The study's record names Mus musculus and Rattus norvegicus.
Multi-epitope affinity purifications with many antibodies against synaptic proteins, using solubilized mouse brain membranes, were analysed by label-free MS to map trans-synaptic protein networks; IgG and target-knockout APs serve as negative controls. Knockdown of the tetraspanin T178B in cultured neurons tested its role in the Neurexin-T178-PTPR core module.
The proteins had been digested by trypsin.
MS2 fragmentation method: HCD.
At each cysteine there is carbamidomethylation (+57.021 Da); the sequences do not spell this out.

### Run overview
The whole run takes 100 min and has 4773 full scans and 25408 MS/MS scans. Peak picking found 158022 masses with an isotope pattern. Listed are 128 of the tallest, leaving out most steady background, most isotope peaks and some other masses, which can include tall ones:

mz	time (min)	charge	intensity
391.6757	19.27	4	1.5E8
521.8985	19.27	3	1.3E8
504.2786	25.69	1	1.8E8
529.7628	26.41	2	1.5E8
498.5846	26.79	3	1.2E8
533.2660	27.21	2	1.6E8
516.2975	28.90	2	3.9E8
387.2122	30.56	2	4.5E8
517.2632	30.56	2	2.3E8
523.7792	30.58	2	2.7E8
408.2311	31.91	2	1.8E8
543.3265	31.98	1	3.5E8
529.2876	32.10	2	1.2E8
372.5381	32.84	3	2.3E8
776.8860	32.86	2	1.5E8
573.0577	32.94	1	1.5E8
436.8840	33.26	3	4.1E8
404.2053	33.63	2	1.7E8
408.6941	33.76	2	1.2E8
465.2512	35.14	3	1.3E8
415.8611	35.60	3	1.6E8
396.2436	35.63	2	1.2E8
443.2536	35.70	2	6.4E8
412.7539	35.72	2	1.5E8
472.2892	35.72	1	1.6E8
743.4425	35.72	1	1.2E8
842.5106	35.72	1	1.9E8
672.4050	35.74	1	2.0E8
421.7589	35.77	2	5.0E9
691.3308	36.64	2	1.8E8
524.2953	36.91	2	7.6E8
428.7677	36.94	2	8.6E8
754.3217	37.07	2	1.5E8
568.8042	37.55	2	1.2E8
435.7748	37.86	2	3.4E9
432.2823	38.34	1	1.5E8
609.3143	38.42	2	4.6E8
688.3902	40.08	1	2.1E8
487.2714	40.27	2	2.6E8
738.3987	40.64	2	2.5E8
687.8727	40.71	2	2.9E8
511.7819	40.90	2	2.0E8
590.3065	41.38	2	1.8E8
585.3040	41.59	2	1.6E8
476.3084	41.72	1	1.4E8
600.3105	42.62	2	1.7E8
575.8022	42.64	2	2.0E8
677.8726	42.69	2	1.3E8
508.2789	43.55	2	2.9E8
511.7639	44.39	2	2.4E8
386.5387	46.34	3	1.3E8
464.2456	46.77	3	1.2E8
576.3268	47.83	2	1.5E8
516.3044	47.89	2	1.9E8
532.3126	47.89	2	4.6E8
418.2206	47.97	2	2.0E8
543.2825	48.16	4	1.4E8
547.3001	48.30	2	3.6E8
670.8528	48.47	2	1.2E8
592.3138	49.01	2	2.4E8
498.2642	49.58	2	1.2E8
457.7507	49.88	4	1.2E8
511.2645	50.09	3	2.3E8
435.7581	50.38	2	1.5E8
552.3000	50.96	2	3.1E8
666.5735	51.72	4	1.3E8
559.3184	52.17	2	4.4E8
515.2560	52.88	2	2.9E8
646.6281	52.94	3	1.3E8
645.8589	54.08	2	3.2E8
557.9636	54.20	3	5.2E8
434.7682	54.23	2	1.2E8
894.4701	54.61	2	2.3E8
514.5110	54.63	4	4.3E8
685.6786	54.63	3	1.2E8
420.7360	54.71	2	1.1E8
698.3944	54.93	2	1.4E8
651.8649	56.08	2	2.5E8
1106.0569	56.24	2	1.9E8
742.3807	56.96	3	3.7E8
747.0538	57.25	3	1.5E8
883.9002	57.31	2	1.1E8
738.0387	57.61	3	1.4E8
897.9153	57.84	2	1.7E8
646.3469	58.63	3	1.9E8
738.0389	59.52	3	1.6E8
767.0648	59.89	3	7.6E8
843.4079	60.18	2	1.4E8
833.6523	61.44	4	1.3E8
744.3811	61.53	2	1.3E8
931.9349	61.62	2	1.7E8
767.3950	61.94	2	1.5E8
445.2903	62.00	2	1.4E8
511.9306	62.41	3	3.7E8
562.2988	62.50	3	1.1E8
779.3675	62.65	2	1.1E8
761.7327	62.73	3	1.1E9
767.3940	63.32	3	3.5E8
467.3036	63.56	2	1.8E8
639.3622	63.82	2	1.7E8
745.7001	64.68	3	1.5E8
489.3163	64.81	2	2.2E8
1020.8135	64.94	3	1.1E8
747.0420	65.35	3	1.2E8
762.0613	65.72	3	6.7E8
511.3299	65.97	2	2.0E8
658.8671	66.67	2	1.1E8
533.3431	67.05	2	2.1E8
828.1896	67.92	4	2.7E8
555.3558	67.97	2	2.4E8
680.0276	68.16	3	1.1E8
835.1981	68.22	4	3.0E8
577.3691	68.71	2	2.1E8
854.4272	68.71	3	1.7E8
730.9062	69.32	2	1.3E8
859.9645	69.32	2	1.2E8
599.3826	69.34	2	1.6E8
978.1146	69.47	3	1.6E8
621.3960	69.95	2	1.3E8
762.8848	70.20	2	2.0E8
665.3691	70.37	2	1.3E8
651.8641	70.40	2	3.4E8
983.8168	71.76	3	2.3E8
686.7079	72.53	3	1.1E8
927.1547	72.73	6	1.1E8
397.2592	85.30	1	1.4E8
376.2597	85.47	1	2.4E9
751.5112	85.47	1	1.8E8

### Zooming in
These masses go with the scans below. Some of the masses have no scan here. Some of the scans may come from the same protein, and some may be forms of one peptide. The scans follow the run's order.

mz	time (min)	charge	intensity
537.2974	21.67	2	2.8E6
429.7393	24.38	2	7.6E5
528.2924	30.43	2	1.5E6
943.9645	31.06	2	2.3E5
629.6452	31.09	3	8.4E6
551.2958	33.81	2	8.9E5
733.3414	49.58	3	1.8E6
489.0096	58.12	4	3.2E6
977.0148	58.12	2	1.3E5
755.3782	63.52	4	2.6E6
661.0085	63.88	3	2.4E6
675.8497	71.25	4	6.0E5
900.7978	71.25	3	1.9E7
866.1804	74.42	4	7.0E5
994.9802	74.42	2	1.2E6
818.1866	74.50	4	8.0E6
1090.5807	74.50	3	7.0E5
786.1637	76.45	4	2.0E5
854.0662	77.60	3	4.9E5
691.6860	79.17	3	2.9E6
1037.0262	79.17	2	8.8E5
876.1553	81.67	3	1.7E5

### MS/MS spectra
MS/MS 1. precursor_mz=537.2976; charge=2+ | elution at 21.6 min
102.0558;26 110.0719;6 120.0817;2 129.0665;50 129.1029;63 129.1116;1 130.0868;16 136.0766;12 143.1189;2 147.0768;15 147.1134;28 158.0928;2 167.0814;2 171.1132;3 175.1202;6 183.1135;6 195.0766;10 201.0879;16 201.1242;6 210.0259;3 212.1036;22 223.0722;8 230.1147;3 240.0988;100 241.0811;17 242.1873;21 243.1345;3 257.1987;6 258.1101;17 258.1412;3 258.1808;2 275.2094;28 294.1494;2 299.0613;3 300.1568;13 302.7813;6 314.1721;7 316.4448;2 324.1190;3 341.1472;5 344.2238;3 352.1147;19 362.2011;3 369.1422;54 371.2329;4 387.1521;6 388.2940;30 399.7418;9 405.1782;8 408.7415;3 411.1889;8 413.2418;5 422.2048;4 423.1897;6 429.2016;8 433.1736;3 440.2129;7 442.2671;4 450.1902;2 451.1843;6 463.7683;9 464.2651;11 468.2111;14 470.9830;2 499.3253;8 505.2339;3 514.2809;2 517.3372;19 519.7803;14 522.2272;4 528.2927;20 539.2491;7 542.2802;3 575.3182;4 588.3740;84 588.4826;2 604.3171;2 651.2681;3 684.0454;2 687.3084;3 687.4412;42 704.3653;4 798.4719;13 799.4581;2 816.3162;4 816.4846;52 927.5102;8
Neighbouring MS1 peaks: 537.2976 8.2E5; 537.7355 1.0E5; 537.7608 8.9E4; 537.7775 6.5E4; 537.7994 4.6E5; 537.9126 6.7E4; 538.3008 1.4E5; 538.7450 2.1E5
First choice: EQEVAELKK (99%)
Annotation: {"147.1134": "y1", "275.2094": "y2", "388.2940": "y3", "517.3372": "y4", "588.3740": "y5", "687.4412": "y6", "344.2238": "y6++", "816.4846": "y7", "408.7415": "y7++", "258.1101": "b2", "387.1521": "b3", "129.1029": "y1-H2O", "130.0868": "y1-NH3", "257.1987": "y2-H2O", "258.1808": "y2-NH3", "499.3253": "y4-H2O", "798.4719": "y7-H2O", "799.4581": "y7-NH3", "399.7418": "y7-H2O++", "927.5102": "y8-NH3", "463.7683": "y8-H2O++", "464.2651": "y8-NH3++", "240.0988": "b2-H2O", "241.0811": "b2-NH3", "369.1422": "b3-H2O", "468.2111": "b4-H2O", "539.2491": "b5-H2O", "102.0558": "a1", "230.1147": "a2", "528.2927": "p-H2O++", "143.1189": "VA-CO internal", "171.1132": "VA internal", "201.0879": "AE internal", "242.1873": "LK internal", "243.1345": "EL internal", "300.1568": "EVA internal", "314.1721": "AEL internal", "371.2329": "ELK internal", "413.2418": "VAEL internal", "429.2016": "EVAE internal", "442.2671": "AELK internal"}

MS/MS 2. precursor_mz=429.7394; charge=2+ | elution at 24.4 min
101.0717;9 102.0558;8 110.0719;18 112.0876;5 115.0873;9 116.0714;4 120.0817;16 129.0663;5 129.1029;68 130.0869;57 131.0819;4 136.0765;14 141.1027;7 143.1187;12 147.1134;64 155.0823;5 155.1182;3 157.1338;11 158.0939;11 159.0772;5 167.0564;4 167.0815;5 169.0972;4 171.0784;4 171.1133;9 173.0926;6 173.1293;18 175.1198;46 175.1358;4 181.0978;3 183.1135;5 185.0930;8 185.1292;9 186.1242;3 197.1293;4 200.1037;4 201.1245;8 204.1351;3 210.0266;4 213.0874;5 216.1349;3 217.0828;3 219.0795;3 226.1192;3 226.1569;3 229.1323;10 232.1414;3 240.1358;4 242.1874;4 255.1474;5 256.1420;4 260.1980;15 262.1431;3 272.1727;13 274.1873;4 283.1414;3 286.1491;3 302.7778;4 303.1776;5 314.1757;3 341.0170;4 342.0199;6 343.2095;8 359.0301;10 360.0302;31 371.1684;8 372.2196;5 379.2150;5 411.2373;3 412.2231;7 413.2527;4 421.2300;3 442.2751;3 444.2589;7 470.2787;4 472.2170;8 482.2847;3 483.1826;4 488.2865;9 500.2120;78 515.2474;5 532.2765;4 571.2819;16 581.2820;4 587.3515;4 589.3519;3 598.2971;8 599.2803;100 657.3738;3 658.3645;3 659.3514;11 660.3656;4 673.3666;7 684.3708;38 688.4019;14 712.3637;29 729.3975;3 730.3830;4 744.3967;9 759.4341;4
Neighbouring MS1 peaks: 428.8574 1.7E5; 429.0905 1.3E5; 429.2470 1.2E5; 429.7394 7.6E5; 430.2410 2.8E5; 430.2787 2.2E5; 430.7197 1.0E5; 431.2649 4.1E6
First choice: [Formyl]-ARDEVIK (75%)
Annotation: {"147.1134": "y1", "260.1980": "y2", "759.4341": "y6", "256.1420": "b2", "371.1684": "b3", "500.2120": "b4", "599.2803": "b5", "712.3637": "b6", "129.1029": "y1-H2O", "130.0869": "y1-NH3", "242.1874": "y2-H2O", "483.1826": "b4-NH3", "472.2170": "a4", "571.2819": "a5", "684.3708": "a6", "421.2300": "p-NH3++", "102.0558": "E immonium", "112.0876": "R-NH3 immonium"}

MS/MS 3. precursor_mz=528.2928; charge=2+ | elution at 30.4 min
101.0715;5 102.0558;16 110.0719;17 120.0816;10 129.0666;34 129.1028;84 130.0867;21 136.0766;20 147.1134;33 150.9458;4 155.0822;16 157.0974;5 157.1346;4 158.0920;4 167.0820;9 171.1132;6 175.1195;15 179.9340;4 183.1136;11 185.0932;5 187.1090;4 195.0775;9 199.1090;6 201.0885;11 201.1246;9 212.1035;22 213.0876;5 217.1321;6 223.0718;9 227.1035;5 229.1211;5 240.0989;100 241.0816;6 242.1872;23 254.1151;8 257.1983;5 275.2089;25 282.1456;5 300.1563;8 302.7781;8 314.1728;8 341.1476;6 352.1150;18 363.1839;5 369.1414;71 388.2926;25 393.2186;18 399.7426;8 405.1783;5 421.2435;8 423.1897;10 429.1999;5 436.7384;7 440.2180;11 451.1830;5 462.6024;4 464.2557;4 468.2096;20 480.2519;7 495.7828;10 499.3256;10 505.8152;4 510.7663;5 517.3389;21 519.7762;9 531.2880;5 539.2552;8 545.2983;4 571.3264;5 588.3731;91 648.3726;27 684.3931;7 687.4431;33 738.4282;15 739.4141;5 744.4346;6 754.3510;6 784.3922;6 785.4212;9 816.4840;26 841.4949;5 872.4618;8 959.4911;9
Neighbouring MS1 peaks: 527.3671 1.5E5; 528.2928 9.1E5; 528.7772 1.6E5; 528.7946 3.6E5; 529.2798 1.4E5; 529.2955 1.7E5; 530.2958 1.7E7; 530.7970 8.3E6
Relative to scan 1, this peptide measures about 18.01 Da lighter. The peaks in common include that scan's y1, y2, y3, y4, y5, y6 and y7. Moved by the same mass: scan 1's b2 to 240.0989, b3 to 369.1414.
First choice: [Glu->pyro-Glu]-EQEVAELKK (75%)
Annotation: {"147.1134": "y1", "275.2089": "y2", "388.2926": "y3", "517.3389": "y4", "588.3731": "y5", "687.4431": "y6", "816.4840": "y7", "240.0989": "b2", "369.1414": "b3", "468.2096": "b4", "129.1028": "y1-H2O", "130.0867": "y1-NH3", "257.1983": "y2-H2O", "499.3256": "y4-H2O", "399.7426": "y7-H2O++", "223.0718": "b2-NH3", "352.1150": "b3-NH3", "451.1830": "b4-NH3", "212.1035": "a2", "341.1476": "a3", "440.2180": "a4", "519.7762": "p-NH3++", "171.1132": "VA internal", "201.0885": "AE internal", "201.1246": "EV-CO internal", "229.1211": "EV internal", "242.1872": "LK internal", "282.1456": "EVA-H2O internal", "300.1563": "EVA internal", "314.1728": "AEL internal", "429.1999": "EVAE internal", "101.0715": "Q immonium", "102.0558": "E immonium"}

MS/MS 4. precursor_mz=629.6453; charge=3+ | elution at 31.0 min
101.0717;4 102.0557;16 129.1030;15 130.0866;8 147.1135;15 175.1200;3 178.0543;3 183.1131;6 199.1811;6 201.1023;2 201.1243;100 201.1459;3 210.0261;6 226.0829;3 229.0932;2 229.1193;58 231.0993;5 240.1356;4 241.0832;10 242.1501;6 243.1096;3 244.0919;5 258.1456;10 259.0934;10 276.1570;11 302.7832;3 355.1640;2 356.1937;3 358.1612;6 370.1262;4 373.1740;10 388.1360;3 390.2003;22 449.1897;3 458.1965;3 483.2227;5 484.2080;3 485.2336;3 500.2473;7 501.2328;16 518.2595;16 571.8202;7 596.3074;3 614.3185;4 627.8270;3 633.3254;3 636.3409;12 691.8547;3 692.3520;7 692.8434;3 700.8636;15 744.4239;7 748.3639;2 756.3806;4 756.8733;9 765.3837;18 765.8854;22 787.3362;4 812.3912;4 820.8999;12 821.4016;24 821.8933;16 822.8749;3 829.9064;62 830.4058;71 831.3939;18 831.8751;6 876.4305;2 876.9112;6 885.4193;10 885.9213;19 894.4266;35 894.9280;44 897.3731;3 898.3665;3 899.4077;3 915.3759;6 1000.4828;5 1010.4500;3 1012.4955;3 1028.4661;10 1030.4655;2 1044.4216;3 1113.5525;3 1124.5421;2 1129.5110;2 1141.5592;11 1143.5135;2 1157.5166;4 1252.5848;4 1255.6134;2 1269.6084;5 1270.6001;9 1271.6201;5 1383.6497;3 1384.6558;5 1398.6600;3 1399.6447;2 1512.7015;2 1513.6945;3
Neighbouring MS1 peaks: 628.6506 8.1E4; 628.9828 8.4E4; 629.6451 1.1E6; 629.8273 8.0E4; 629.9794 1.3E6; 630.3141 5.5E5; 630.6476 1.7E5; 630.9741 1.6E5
First choice: VEEEEERNQILQNEK (99%)
Annotation: {"147.1135": "y1", "276.1570": "y2", "390.2003": "y3", "518.2595": "y4", "744.4239": "y6", "571.8202": "y9++", "636.3409": "y10++", "700.8636": "y11++", "765.3837": "y12++", "829.9064": "y13++", "894.4266": "y14++", "229.1193": "b2", "358.1612": "b3", "129.1030": "y1-H2O", "130.0866": "y1-NH3", "258.1456": "y2-H2O", "373.1740": "y3-NH3", "500.2473": "y4-H2O", "501.2328": "y4-NH3", "614.3185": "y5-NH3", "627.8270": "y10-NH3++", "691.8547": "y11-H2O++", "692.3520": "y11-NH3++", "756.3806": "y12-H2O++", "756.8733": "y12-NH3++", "820.8999": "y13-H2O++", "885.4193": "y14-H2O++", "885.9213": "y14-NH3++", "201.1243": "a2", "226.0829": "NE-H2O internal", "231.0993": "EE-CO internal", "241.0832": "EE-H2O internal", "242.1501": "QI internal", "243.1096": "NQ internal", "244.0919": "NE internal", "259.0934": "EE internal", "356.1937": "NQI internal", "370.1262": "EEE-H2O internal", "388.1360": "EEE internal", "101.0717": "Q immonium", "102.0557": "E immonium", "765.8854": "y12++ iso1", "830.4058": "y13++ iso1", "894.9280": "y14++ iso1"}

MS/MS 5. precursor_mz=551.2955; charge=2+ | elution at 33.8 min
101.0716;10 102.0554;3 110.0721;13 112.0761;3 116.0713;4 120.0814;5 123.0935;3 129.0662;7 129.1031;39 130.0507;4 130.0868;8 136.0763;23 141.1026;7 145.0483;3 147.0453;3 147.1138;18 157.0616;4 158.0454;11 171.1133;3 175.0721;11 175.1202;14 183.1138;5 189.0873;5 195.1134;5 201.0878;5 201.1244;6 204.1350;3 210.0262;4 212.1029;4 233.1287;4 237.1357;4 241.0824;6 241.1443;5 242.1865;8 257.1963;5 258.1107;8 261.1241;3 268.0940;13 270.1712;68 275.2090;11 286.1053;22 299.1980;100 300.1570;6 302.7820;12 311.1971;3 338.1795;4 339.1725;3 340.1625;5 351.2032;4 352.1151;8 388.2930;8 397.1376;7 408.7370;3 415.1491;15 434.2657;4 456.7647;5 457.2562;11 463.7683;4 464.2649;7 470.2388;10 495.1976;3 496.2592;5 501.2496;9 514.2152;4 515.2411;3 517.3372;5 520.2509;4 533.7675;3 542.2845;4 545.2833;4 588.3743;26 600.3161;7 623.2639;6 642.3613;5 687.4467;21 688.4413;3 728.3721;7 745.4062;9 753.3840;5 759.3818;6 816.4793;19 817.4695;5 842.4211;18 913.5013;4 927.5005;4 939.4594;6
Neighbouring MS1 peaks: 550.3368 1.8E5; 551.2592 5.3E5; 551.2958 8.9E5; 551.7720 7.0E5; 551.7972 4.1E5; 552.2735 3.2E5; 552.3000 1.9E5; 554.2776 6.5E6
Compared with scan 1, this peptide measures about 28.00 Da heavier. Shared peaks include scan 1's y1, y2, y3, y4, y5, y6 and y7. Moved by the same mass: that scan's b2 to 286.1053, b3 to 415.1491.
First choice: [Formyl]-EQEVAELKK (85%)
Annotation: {"147.1138": "y1", "275.2090": "y2", "388.2930": "y3", "517.3372": "y4", "588.3743": "y5", "687.4467": "y6", "816.4793": "y7", "158.0454": "b1", "286.1053": "b2", "415.1491": "b3", "514.2152": "b4", "129.1031": "y1-H2O", "130.0868": "y1-NH3", "257.1963": "y2-H2O", "463.7683": "y8-H2O++", "464.2649": "y8-NH3++", "268.0940": "b2-H2O", "397.1376": "b3-H2O", "130.0507": "a1", "258.1107": "a2", "542.2845": "p-H2O++", "300.1570": "EVA internal", "101.0716": "Q immonium", "102.0554": "E immonium"}

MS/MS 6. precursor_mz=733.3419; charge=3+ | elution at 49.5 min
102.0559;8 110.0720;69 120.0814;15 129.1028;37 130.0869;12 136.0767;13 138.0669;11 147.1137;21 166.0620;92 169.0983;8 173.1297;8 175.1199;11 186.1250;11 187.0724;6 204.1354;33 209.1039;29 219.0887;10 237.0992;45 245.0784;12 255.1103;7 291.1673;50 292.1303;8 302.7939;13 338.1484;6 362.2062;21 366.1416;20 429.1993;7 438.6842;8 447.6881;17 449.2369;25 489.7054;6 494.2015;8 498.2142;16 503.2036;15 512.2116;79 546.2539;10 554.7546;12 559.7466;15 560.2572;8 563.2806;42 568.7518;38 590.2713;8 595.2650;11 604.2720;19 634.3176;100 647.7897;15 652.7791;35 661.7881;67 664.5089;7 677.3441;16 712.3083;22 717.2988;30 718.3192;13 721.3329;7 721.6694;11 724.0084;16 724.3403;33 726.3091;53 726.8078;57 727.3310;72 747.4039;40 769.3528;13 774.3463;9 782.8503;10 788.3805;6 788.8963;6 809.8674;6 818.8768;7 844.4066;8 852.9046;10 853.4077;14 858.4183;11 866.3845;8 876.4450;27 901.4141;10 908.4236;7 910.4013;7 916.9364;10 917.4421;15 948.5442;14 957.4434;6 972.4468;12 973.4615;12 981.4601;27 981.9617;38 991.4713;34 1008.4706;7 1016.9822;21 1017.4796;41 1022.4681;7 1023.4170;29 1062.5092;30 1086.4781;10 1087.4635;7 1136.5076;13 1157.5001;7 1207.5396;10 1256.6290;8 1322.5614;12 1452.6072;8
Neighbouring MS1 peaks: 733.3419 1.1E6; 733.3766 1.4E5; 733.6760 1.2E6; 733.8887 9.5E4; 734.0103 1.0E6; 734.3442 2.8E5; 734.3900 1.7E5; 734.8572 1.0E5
First choice: [Formyl]-HAEQERDELADEIANSASGK (85%)
Annotation: {"147.1137": "y1", "204.1354": "y2", "291.1673": "y3", "362.2062": "y4", "449.2369": "y5", "563.2806": "y6", "634.3176": "y7", "747.4039": "y8", "876.4450": "y9", "991.4713": "y10", "1062.5092": "y11", "788.3805": "y15++", "852.9046": "y16++", "916.9364": "y17++", "981.4601": "y18++", "1016.9822": "y19++", "166.0620": "b1", "237.0992": "b2", "366.1416": "b3", "494.2015": "b4", "447.6881": "b7++", "1023.4170": "b8", "512.2116": "b8++", "1136.5076": "b9", "568.7518": "b9++", "1207.5396": "b10", "604.2720": "b10++", "1322.5614": "b11", "661.7881": "b11++", "726.3091": "b12++", "782.8503": "b13++", "129.1028": "y1-H2O", "130.0869": "y1-NH3", "186.1250": "y2-H2O", "546.2539": "y6-NH3", "973.4615": "y10-H2O", "908.4236": "y17-NH3++", "972.4468": "y18-H2O++", "1008.4706": "y19-NH3++", "219.0887": "b2-H2O", "438.6842": "b7-H2O++", "503.2036": "b8-H2O++", "559.7466": "b9-H2O++", "595.2650": "b10-H2O++", "652.7791": "b11-H2O++", "717.2988": "b12-H2O++", "866.3845": "b15-H2O++", "910.4013": "b16-NH3++", "138.0669": "a1", "209.1039": "a2", "338.1484": "a3", "727.3310": "p-H2O+++", "187.0724": "AD internal", "245.0784": "DE internal", "429.1993": "DELA internal", "102.0559": "E immonium", "110.0720": "H immonium", "726.8078": "b12++ iso1", "853.4077": "y16++ iso1", "917.4421": "y17++ iso1", "981.9617": "y18++ iso1", "1017.4796": "y19++ iso1"}

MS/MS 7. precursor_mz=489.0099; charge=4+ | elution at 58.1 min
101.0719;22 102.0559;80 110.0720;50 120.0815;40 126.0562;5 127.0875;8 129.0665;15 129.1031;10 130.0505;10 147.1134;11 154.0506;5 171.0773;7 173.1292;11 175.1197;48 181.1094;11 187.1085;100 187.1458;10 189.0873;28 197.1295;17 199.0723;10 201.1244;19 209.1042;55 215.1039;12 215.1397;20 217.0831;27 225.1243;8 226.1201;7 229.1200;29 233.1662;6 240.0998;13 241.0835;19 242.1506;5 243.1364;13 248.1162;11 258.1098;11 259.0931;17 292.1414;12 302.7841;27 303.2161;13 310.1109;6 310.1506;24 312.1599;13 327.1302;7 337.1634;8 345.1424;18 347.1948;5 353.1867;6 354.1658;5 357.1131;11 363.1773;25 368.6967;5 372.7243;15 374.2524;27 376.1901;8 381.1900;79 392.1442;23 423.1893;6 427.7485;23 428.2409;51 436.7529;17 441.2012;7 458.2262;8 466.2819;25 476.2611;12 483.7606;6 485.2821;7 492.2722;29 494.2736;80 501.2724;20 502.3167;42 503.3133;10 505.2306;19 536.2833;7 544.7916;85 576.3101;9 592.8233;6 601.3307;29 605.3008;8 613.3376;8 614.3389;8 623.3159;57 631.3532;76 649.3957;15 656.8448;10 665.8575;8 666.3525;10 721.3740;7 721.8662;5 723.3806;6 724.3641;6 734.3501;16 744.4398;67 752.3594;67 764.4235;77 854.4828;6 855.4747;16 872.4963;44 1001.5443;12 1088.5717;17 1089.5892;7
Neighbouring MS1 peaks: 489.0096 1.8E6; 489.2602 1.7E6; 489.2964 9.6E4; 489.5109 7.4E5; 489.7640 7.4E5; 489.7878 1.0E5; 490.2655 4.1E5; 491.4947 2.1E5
First choice: HATALEELSEQLEQAKR (99%)
Annotation: {"175.1197": "y1", "303.2161": "y2", "374.2524": "y3", "502.3167": "y4", "631.3532": "y5", "744.4398": "y6", "372.7243": "y6++", "872.4963": "y7", "436.7529": "y7++", "1001.5443": "y8", "501.2724": "y8++", "1088.5717": "y9", "544.7916": "y9++", "601.3307": "y10++", "665.8575": "y11++", "209.1042": "b2", "310.1506": "b3", "381.1900": "b4", "494.2736": "b5", "623.3159": "b6", "312.1599": "b6++", "752.3594": "b7", "605.3008": "b11++", "485.2821": "y4-NH3", "613.3376": "y5-H2O", "854.4828": "y7-H2O", "855.4747": "y7-NH3", "427.7485": "y7-H2O++", "428.2409": "y7-NH3++", "492.2722": "y8-H2O++", "536.2833": "y9-NH3++", "592.8233": "y10-NH3++", "656.8448": "y11-H2O++", "721.3740": "y12-H2O++", "721.8662": "y12-NH3++", "292.1414": "b3-H2O", "363.1773": "b4-H2O", "476.2611": "b5-H2O", "734.3501": "b7-H2O", "181.1094": "a2", "466.2819": "a5", "724.3641": "a7", "173.1292": "LS-CO internal", "189.0873": "SE-CO internal", "199.0723": "SE-H2O internal", "201.1244": "LS internal", "215.1397": "LE-CO internal", "217.0831": "SE internal", "225.1243": "LE-H2O internal", "240.0998": "EQ-H2O internal", "241.0835": "EE-H2O internal", "242.1506": "QL internal", "243.1364": "LE internal", "258.1098": "EQ internal", "259.0931": "EE internal", "327.1302": "SEQ-H2O internal", "345.1424": "SEQ internal", "458.2262": "LSEQ internal", "101.0719": "Q immonium", "102.0559": "E immonium", "110.0720": "H immonium"}

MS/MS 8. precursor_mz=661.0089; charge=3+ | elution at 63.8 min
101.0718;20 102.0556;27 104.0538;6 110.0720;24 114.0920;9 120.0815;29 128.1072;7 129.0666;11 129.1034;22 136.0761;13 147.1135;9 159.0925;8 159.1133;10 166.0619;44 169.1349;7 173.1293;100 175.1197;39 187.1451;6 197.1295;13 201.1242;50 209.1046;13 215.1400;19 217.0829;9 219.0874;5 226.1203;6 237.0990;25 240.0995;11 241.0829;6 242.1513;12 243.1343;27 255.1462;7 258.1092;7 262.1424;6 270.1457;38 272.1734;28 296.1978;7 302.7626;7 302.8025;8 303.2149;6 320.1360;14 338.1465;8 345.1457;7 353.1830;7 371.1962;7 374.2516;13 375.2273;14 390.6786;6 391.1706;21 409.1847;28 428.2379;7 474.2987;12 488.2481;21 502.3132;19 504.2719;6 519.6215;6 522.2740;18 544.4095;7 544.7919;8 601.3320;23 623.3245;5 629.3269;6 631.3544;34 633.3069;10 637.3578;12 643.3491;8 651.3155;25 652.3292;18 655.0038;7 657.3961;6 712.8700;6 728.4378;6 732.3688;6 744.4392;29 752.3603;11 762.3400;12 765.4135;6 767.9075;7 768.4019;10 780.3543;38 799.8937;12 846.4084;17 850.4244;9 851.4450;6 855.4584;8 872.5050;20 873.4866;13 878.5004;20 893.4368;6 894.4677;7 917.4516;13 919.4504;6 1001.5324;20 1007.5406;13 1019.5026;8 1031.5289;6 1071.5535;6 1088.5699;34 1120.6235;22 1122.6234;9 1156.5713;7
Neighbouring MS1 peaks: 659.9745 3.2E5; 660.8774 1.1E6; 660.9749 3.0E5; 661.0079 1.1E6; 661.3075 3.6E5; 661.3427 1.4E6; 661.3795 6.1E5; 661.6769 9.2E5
Against scan 7, the neutral mass is about 27.99 Da heavier. Shared peaks include scan 7's y4, y5, y6, y7, y8, y9, y9++ and y10++. Moved by the same mass: scan 7's b2 to 237.0990, b3 to 338.1465, b4 to 409.1847, b5 to 522.2740, b6 to 651.3155.
First choice: [Formyl]-HATALEELSEQLEQAKR (90%)
Annotation: {"175.1197": "y1", "303.2149": "y2", "374.2516": "y3", "502.3132": "y4", "631.3544": "y5", "744.4392": "y6", "872.5050": "y7", "1001.5324": "y8", "1088.5699": "y9", "544.7919": "y9++", "601.3320": "y10++", "166.0619": "b1", "237.0990": "b2", "338.1465": "b3", "409.1847": "b4", "522.2740": "b5", "651.3155": "b6", "780.3543": "b7", "390.6786": "b7++", "893.4368": "b8", "428.2379": "y7-NH3++", "1071.5535": "y9-NH3", "219.0874": "b2-H2O", "320.1360": "b3-H2O", "391.1706": "b4-H2O", "633.3069": "b6-H2O", "762.3400": "b7-H2O", "209.1046": "a2", "752.3603": "a7", "655.0038": "p-H2O+++", "353.1830": "EQL-H2O internal", "371.1962": "EQL internal", "101.0718": "Q immonium", "102.0556": "E immonium", "110.0720": "H immonium"}

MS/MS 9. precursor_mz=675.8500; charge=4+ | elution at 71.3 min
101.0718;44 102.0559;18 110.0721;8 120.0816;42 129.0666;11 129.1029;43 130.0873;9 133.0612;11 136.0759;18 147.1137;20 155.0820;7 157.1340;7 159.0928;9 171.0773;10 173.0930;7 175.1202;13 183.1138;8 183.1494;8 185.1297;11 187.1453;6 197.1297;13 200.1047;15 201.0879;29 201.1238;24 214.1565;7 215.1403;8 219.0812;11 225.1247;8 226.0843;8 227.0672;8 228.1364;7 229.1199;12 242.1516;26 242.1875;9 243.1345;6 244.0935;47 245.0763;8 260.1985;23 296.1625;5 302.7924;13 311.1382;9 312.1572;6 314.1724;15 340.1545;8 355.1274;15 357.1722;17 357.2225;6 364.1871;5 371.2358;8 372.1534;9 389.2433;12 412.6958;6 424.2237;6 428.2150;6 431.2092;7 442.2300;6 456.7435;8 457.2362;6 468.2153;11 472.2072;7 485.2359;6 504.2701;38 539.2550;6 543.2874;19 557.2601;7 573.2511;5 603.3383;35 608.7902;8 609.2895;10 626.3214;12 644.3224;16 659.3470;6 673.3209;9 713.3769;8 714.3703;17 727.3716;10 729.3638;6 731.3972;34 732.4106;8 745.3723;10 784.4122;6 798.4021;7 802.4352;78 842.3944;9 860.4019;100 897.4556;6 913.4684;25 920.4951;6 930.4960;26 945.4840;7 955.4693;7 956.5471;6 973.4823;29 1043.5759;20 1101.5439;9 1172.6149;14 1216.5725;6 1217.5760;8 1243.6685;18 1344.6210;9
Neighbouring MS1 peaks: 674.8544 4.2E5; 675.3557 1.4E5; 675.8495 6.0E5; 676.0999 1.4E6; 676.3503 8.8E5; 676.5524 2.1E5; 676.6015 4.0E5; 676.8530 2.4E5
First choice: KLDGETTDLQDQIAELQAQVDELK (99%)
Annotation: {"147.1137": "y1", "260.1985": "y2", "389.2433": "y3", "504.2701": "y4", "603.3383": "y5", "731.3972": "y6", "802.4352": "y7", "930.4960": "y8", "1043.5759": "y9", "1172.6149": "y10", "1243.6685": "y11", "242.1875": "b2", "543.2874": "b5", "644.3224": "b6", "745.3723": "b7", "860.4019": "b8", "973.4823": "b9", "1101.5439": "b10", "1216.5725": "b11", "608.7902": "b11++", "1344.6210": "b12", "729.3638": "b13++", "129.1029": "y1-H2O", "130.0873": "y1-NH3", "371.2358": "y3-H2O", "713.3769": "y6-H2O", "714.3703": "y6-NH3", "784.4122": "y7-H2O", "913.4684": "y8-NH3", "456.7435": "y8-H2O++", "457.2362": "y8-NH3++", "626.3214": "b6-H2O", "727.3716": "b7-H2O", "364.1871": "b7-H2O++", "842.3944": "b8-H2O", "955.4693": "b9-H2O", "157.1340": "IA-CO internal", "173.0930": "AE-CO internal", "185.1297": "IA internal", "200.1047": "QA internal", "201.0879": "AE internal", "201.1238": "LD-CO internal", "214.1565": "LQ-CO internal", "215.1403": "EL-CO internal", "225.1247": "EL-H2O internal", "227.0672": "DE-H2O internal", "228.1364": "QV internal", "229.1199": "LD internal", "242.1516": "LQ internal", "243.1345": "EL internal", "244.0935": "QD internal", "245.0763": "DE internal", "296.1625": "IAE-H2O internal", "314.1724": "IAE internal", "372.1534": "QDQ internal", "428.2150": "DQIA internal", "442.2300": "QIAE internal", "472.2072": "DLQD internal", "485.2359": "LQDQ internal", "101.0718": "Q immonium", "102.0559": "E immonium", "609.2895": "b11++ iso1", "1217.5760": "b11 iso1"}

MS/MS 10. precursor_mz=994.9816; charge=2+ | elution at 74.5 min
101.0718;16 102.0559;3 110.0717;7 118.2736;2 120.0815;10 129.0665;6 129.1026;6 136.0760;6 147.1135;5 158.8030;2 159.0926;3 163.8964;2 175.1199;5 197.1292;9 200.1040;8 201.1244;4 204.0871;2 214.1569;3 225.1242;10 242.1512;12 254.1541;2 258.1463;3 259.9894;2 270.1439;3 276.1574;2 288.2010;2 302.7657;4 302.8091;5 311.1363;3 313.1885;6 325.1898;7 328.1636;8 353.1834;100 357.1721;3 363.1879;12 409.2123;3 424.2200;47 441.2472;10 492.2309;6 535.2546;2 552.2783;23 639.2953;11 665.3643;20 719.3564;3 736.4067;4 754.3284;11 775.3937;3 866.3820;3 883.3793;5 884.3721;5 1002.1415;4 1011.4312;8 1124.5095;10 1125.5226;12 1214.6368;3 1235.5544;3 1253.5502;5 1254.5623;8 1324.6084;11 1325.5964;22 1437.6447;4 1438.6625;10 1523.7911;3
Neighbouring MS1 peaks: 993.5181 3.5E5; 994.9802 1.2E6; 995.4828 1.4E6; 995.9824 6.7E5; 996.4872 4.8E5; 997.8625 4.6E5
First choice: [Glu->pyro-Glu]-ELQAQIAELQEDFESEK (75%)
Annotation: {"147.1135": "y1", "276.1574": "y2", "363.1879": "y3", "492.2309": "y4", "639.2953": "y5", "754.3284": "y6", "883.3793": "y7", "1011.4312": "y8", "1124.5095": "y9", "1253.5502": "y10", "1324.6084": "y11", "225.1242": "b2", "353.1834": "b3", "424.2200": "b4", "552.2783": "b5", "665.3643": "b6", "736.4067": "b7", "129.1026": "y1-H2O", "258.1463": "y2-H2O", "1235.5544": "y10-H2O", "535.2546": "b5-NH3", "197.1292": "a2", "325.1898": "a3", "200.1040": "QA internal", "214.1569": "LQ-CO internal", "242.1512": "LQ internal", "313.1885": "LQA internal", "328.1636": "QAQ internal", "441.2472": "LQAQ internal", "101.0718": "Q immonium", "102.0559": "E immonium", "120.0815": "F immonium", "1125.5226": "y9 iso1"}

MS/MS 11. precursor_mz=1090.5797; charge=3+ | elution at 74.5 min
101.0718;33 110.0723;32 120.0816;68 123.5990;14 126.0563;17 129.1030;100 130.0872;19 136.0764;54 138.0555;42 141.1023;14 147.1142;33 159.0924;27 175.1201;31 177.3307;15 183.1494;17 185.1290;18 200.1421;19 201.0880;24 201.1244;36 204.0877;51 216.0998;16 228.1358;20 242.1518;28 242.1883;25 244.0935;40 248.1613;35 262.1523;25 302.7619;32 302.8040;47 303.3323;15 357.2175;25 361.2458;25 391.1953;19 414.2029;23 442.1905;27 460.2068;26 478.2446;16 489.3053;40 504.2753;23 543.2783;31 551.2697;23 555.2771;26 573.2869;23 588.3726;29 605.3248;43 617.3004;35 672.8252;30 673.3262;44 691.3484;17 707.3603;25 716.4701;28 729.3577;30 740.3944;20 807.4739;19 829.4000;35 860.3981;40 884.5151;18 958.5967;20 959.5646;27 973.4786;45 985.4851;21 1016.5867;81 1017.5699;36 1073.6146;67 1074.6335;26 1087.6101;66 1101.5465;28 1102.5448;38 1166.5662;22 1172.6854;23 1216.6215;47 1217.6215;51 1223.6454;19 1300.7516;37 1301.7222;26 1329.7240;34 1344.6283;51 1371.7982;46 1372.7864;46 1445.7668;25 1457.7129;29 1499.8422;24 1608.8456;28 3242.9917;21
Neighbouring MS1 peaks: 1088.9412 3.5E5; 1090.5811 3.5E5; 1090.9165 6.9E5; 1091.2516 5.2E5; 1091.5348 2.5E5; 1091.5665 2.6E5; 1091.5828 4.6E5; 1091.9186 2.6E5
Against scan 9, the neutral mass is about 569.35 Da heavier. The peaks in common include that scan's b2, b5, b8, b9, b10, b12, b13++ and y1. Shifted by that mass: scan 9's y3 to 958.5967 (y8 here), y4 to 1073.6146 (y9 here), y5 to 1172.6854 (y10 here), y6 to 1300.7516 (y11 here), y7 to 1371.7982 (y12 here).
First choice: KLDGETTDLQDQIAELQAQVDELKVQLTK (99%)
Annotation: {"147.1142": "y1", "248.1613": "y2", "361.2458": "y3", "489.3053": "y4", "588.3726": "y5", "716.4701": "y6", "958.5967": "y8", "1073.6146": "y9", "1172.6854": "y10", "1300.7516": "y11", "1371.7982": "y12", "1499.8422": "y13", "242.1883": "b2", "357.2175": "b3", "543.2783": "b5", "860.3981": "b8", "973.4786": "b9", "1101.5465": "b10", "551.2697": "b10++", "1344.6283": "b12", "672.8252": "b12++", "1457.7129": "b13", "729.3577": "b13++", "829.4000": "b15++", "985.4851": "b18++", "129.1030": "y1-H2O", "130.0872": "y1-NH3", "478.2446": "b9-H2O++", "101.0718": "Q immonium", "673.3262": "b12++ iso1", "1102.5448": "b10 iso1"}

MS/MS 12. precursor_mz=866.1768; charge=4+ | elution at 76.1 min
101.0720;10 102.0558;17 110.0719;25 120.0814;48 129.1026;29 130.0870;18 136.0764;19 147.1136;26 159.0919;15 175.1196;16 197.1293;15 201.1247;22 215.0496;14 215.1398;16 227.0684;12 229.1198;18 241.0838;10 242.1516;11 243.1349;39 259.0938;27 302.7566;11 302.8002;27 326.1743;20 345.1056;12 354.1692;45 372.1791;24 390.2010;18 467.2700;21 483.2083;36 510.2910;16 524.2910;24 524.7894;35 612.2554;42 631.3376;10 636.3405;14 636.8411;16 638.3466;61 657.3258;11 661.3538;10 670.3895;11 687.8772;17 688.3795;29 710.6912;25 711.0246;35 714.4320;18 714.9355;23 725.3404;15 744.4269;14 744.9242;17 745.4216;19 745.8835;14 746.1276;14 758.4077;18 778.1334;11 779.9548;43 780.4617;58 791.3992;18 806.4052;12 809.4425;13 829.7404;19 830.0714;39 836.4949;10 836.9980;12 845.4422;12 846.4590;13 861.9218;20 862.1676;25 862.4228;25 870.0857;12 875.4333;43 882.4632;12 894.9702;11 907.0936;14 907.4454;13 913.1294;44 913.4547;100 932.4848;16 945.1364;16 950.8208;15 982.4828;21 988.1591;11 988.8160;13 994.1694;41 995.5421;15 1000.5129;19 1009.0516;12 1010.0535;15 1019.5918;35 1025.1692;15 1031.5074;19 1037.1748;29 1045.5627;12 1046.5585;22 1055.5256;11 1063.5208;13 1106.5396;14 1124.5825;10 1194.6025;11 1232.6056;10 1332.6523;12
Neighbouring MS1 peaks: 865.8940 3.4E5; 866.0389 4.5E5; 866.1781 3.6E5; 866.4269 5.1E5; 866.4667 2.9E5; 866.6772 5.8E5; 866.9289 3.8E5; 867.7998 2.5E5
Relative to scan 4, the neutral mass is about 1574.76 Da heavier. Recurring here: scan 4's y1, y3, y6 and y10++.
First choice: [Gln->pyro-Glu]-QELEEILHDLESRVEEEEERNQILQNEK (99%)
Annotation: {"147.1136": "y1", "390.2010": "y3", "631.3376": "y5", "744.4269": "y6", "636.3405": "y10++", "710.6912": "y17+++", "791.3992": "y19+++", "829.7404": "y20+++", "875.4333": "y21+++", "913.1294": "y22+++", "950.8208": "y23+++", "241.0838": "b2", "354.1692": "b3", "483.2083": "b4", "612.2554": "b5", "725.3404": "b6", "1332.6523": "b11", "129.1026": "y1-H2O", "130.0870": "y1-NH3", "326.1743": "a3", "861.9218": "p-NH3++++", "372.1791": "ELE internal", "101.0720": "Q immonium", "102.0558": "E immonium", "110.0719": "H immonium", "636.8411": "y10++ iso1", "711.0246": "y17+++ iso1", "830.0714": "y20+++ iso1", "862.1676": "p-NH3++++ iso1", "862.4228": "p-NH3++++ iso2"}

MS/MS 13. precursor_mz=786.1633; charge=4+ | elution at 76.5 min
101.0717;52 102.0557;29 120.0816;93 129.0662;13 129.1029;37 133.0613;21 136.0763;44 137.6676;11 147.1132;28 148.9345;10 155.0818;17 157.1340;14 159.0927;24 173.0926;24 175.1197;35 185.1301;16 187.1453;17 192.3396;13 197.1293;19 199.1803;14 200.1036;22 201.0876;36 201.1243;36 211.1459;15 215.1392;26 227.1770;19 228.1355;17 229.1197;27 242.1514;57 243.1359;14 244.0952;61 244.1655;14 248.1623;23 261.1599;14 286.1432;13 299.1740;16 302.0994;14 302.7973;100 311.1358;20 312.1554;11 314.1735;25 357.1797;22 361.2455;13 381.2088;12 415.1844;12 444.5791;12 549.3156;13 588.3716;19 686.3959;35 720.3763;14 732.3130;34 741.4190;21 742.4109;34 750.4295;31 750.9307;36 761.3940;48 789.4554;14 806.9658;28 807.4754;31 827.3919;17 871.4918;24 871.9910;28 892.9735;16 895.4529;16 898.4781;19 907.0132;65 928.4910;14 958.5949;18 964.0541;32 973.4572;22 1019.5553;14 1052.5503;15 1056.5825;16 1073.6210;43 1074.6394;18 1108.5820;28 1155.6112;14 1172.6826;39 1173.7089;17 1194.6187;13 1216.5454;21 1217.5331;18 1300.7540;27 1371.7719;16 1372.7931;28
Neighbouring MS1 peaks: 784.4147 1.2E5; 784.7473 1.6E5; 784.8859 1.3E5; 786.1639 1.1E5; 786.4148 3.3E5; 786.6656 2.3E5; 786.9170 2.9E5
Compared with scan 11, the neutral mass is about 128.09 Da lighter. Recurring here: scan 11's y2, y3, y5, y8, y9, y10, y11 and y12. Moved by the same mass: that scan's b3 to 229.1197 (b2 here), b5 to 415.1844 (b4 here), b8 to 732.3130 (b7 here), b10 to 973.4572 (b9 here), b12 to 1216.5454 (b11 here).
First choice: LDGETTDLQDQIAELQAQVDELKVQLTK (99%)
Annotation: {"147.1132": "y1", "248.1623": "y2", "361.2455": "y3", "588.3716": "y5", "958.5949": "y8", "1073.6210": "y9", "1172.6826": "y10", "1300.7540": "y11", "1371.7719": "y12", "686.3959": "y12++", "750.4295": "y13++", "806.9658": "y14++", "871.4918": "y15++", "907.0132": "y16++", "229.1197": "b2", "286.1432": "b3", "415.1844": "b4", "732.3130": "b7", "973.4572": "b9", "1216.5454": "b11", "129.1029": "y1-H2O", "1056.5825": "y9-NH3", "741.4190": "y13-H2O++", "827.3919": "b8-H2O", "201.1243": "a2", "299.1740": "AQV internal", "302.0994": "DGE internal", "314.1735": "IAE internal", "357.1797": "DLQ internal", "101.0717": "Q immonium", "102.0557": "E immonium", "750.9307": "y13++ iso1", "871.9910": "y15++ iso1"}

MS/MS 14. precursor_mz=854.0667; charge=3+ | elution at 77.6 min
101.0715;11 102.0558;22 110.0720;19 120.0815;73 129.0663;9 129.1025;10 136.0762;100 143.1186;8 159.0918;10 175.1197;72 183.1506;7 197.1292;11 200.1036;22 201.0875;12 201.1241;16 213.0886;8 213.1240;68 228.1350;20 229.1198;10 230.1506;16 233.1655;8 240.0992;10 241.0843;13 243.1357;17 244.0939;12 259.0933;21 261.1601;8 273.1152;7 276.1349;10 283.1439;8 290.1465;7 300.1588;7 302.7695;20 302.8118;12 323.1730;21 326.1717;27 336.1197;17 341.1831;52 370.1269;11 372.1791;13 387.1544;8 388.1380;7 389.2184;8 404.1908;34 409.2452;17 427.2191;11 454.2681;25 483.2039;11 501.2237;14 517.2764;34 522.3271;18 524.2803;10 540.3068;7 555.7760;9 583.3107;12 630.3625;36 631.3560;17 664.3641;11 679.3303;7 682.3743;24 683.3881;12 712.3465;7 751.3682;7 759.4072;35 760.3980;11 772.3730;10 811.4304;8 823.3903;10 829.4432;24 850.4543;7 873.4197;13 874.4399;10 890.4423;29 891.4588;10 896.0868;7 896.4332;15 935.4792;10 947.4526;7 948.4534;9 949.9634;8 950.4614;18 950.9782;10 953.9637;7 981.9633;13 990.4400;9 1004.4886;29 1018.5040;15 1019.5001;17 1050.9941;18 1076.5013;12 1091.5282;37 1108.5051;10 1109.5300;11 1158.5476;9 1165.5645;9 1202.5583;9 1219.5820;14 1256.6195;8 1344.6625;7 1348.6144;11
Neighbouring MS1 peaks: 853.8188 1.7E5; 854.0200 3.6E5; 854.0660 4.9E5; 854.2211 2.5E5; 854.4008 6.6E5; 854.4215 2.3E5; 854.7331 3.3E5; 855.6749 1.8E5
First choice: [Formyl]-IAQLEEELEEEQSNMELLNDR (85%)
Annotation: {"175.1197": "y1", "290.1465": "y2", "404.1908": "y3", "517.2764": "y4", "630.3625": "y5", "759.4072": "y6", "890.4423": "y7", "1004.4886": "y8", "1091.5282": "y9", "1219.5820": "y10", "1348.6144": "y11", "213.1240": "b2", "341.1831": "b3", "454.2681": "b4", "583.3107": "b5", "712.3465": "b6", "873.4197": "y7-NH3", "1202.5583": "y10-NH3", "323.1730": "b3-H2O", "823.3903": "b7-H2O", "370.1269": "EEE-H2O internal", "372.1791": "LEE internal", "387.1544": "EEQ internal", "388.1380": "EEE internal", "501.2237": "LEEE internal", "101.0715": "Q immonium", "102.0558": "E immonium"}

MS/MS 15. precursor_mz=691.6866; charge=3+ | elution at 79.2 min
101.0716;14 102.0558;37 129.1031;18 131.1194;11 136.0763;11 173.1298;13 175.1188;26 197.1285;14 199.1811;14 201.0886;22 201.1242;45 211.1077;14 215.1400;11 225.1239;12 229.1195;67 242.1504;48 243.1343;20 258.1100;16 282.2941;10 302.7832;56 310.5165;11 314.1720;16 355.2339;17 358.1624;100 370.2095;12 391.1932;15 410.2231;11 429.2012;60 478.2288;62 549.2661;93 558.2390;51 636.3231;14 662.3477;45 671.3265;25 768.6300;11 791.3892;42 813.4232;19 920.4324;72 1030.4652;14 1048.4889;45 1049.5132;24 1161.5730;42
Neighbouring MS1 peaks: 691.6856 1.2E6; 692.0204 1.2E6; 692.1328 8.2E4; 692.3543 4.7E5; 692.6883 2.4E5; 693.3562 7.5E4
First choice: [Formyl]-SLEAEILQLQEELASSER (90%)
Annotation: {"175.1188": "y1", "391.1932": "y3", "478.2288": "y4", "549.2661": "y5", "662.3477": "y6", "791.3892": "y7", "920.4324": "y8", "1048.4889": "y9", "1161.5730": "y10", "229.1195": "b2", "358.1624": "b3", "429.2012": "b4", "558.2390": "b5", "671.3265": "b6", "1030.4652": "y9-H2O", "636.3231": "y11-H2O++", "211.1077": "b2-H2O", "201.1242": "a2", "201.0886": "EA internal", "215.1400": "LE-CO internal", "225.1239": "LE-H2O internal", "242.1504": "LQ internal", "243.1343": "LE internal", "258.1100": "QE internal", "314.1720": "LEA internal", "355.2339": "ILQ internal", "370.2095": "QLQ internal", "101.0716": "Q immonium", "102.0558": "E immonium"}

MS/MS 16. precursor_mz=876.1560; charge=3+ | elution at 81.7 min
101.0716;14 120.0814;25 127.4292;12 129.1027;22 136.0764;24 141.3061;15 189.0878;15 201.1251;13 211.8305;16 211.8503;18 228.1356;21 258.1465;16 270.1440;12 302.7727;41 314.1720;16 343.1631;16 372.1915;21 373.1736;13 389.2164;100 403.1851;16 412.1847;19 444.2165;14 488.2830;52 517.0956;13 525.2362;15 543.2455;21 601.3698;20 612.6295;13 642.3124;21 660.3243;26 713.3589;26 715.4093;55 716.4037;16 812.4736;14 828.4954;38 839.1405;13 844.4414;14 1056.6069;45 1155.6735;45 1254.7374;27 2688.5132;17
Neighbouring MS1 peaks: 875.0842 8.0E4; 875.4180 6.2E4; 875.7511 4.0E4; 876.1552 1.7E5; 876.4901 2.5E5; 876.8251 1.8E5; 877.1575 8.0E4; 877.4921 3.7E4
First choice: TSVDSAVAINDLSVVVDLLNIVNQK (99%)
Annotation: {"389.2164": "y3", "488.2830": "y4", "601.3698": "y5", "715.4093": "y6", "828.4954": "y7", "1056.6069": "y9", "1155.6735": "y10", "1254.7374": "y11", "189.0878": "b2", "403.1851": "b4", "660.3243": "b7", "844.4414": "b9", "129.1027": "y1-H2O", "258.1465": "y2-NH3", "372.1915": "y3-NH3", "270.1440": "b3-H2O", "543.2455": "b6-H2O", "642.3124": "b7-H2O", "713.3589": "b8-H2O", "201.1251": "LS internal", "228.1356": "IN internal", "314.1720": "VVD internal", "343.1631": "IND internal", "373.1736": "VDSA internal", "101.0716": "Q immonium"}

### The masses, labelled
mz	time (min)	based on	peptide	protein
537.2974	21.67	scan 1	EQEVAELKK	Myh10
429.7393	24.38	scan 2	[Formyl]-ARDEVIK (uncertain)	Myh10, if the peptide is right
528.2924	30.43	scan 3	[Glu->pyro-Glu]-EQEVAELKK (uncertain)	Myh10, if the peptide is right
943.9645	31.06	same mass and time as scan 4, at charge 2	VEEEEERNQILQNEK	Myh10
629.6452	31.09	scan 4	VEEEEERNQILQNEK	Myh10
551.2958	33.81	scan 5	[Formyl]-EQEVAELKK	Myh10
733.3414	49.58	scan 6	[Formyl]-HAEQERDELADEIANSASGK	Myh10
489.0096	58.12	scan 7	HATALEELSEQLEQAKR	Myh10
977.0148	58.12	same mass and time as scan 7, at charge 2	HATALEELSEQLEQAKR	Myh10
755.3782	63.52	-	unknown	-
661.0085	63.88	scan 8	[Formyl]-HATALEELSEQLEQAKR	Myh10
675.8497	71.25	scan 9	KLDGETTDLQDQIAELQAQVDELK	Myh10
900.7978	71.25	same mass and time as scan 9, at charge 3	KLDGETTDLQDQIAELQAQVDELK	Myh10
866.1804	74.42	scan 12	[Gln->pyro-Glu]-QELEEILHDLESRVEEEEERNQILQNEK	Myh10
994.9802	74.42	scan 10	[Glu->pyro-Glu]-ELQAQIAELQEDFESEK (uncertain)	Myh10, if the peptide is right
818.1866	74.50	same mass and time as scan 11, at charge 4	KLDGETTDLQDQIAELQAQVDELKVQLTK	Myh10
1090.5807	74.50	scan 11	KLDGETTDLQDQIAELQAQVDELKVQLTK	Myh10
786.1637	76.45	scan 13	LDGETTDLQDQIAELQAQVDELKVQLTK	Myh10
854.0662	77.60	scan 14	[Formyl]-IAQLEEELEEEQSNMELLNDR	Myh10
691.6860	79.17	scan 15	[Formyl]-SLEAEILQLQEELASSER	Myh10
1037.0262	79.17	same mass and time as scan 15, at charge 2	[Formyl]-SLEAEILQLQEELASSER	Myh10
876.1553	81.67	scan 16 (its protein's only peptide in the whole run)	TSVDSAVAINDLSVVVDLLNIVNQK	Katnb1 (rests on one peptide)

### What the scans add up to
- Scans 1, 4, 5, 6, 7, 8, 9, 11, 12, 13, 14 and 15: 10 peptides of Myosin-10 (Myh10, Q61879, Mus musculus). These scans cover residues 918-945, 1059-1087, 1173-1181, 1201-1217, 1684-1701, 1705-1724 and 1738-1758 of its 1976 residues. Scans 2, 3 and 10 may belong here too.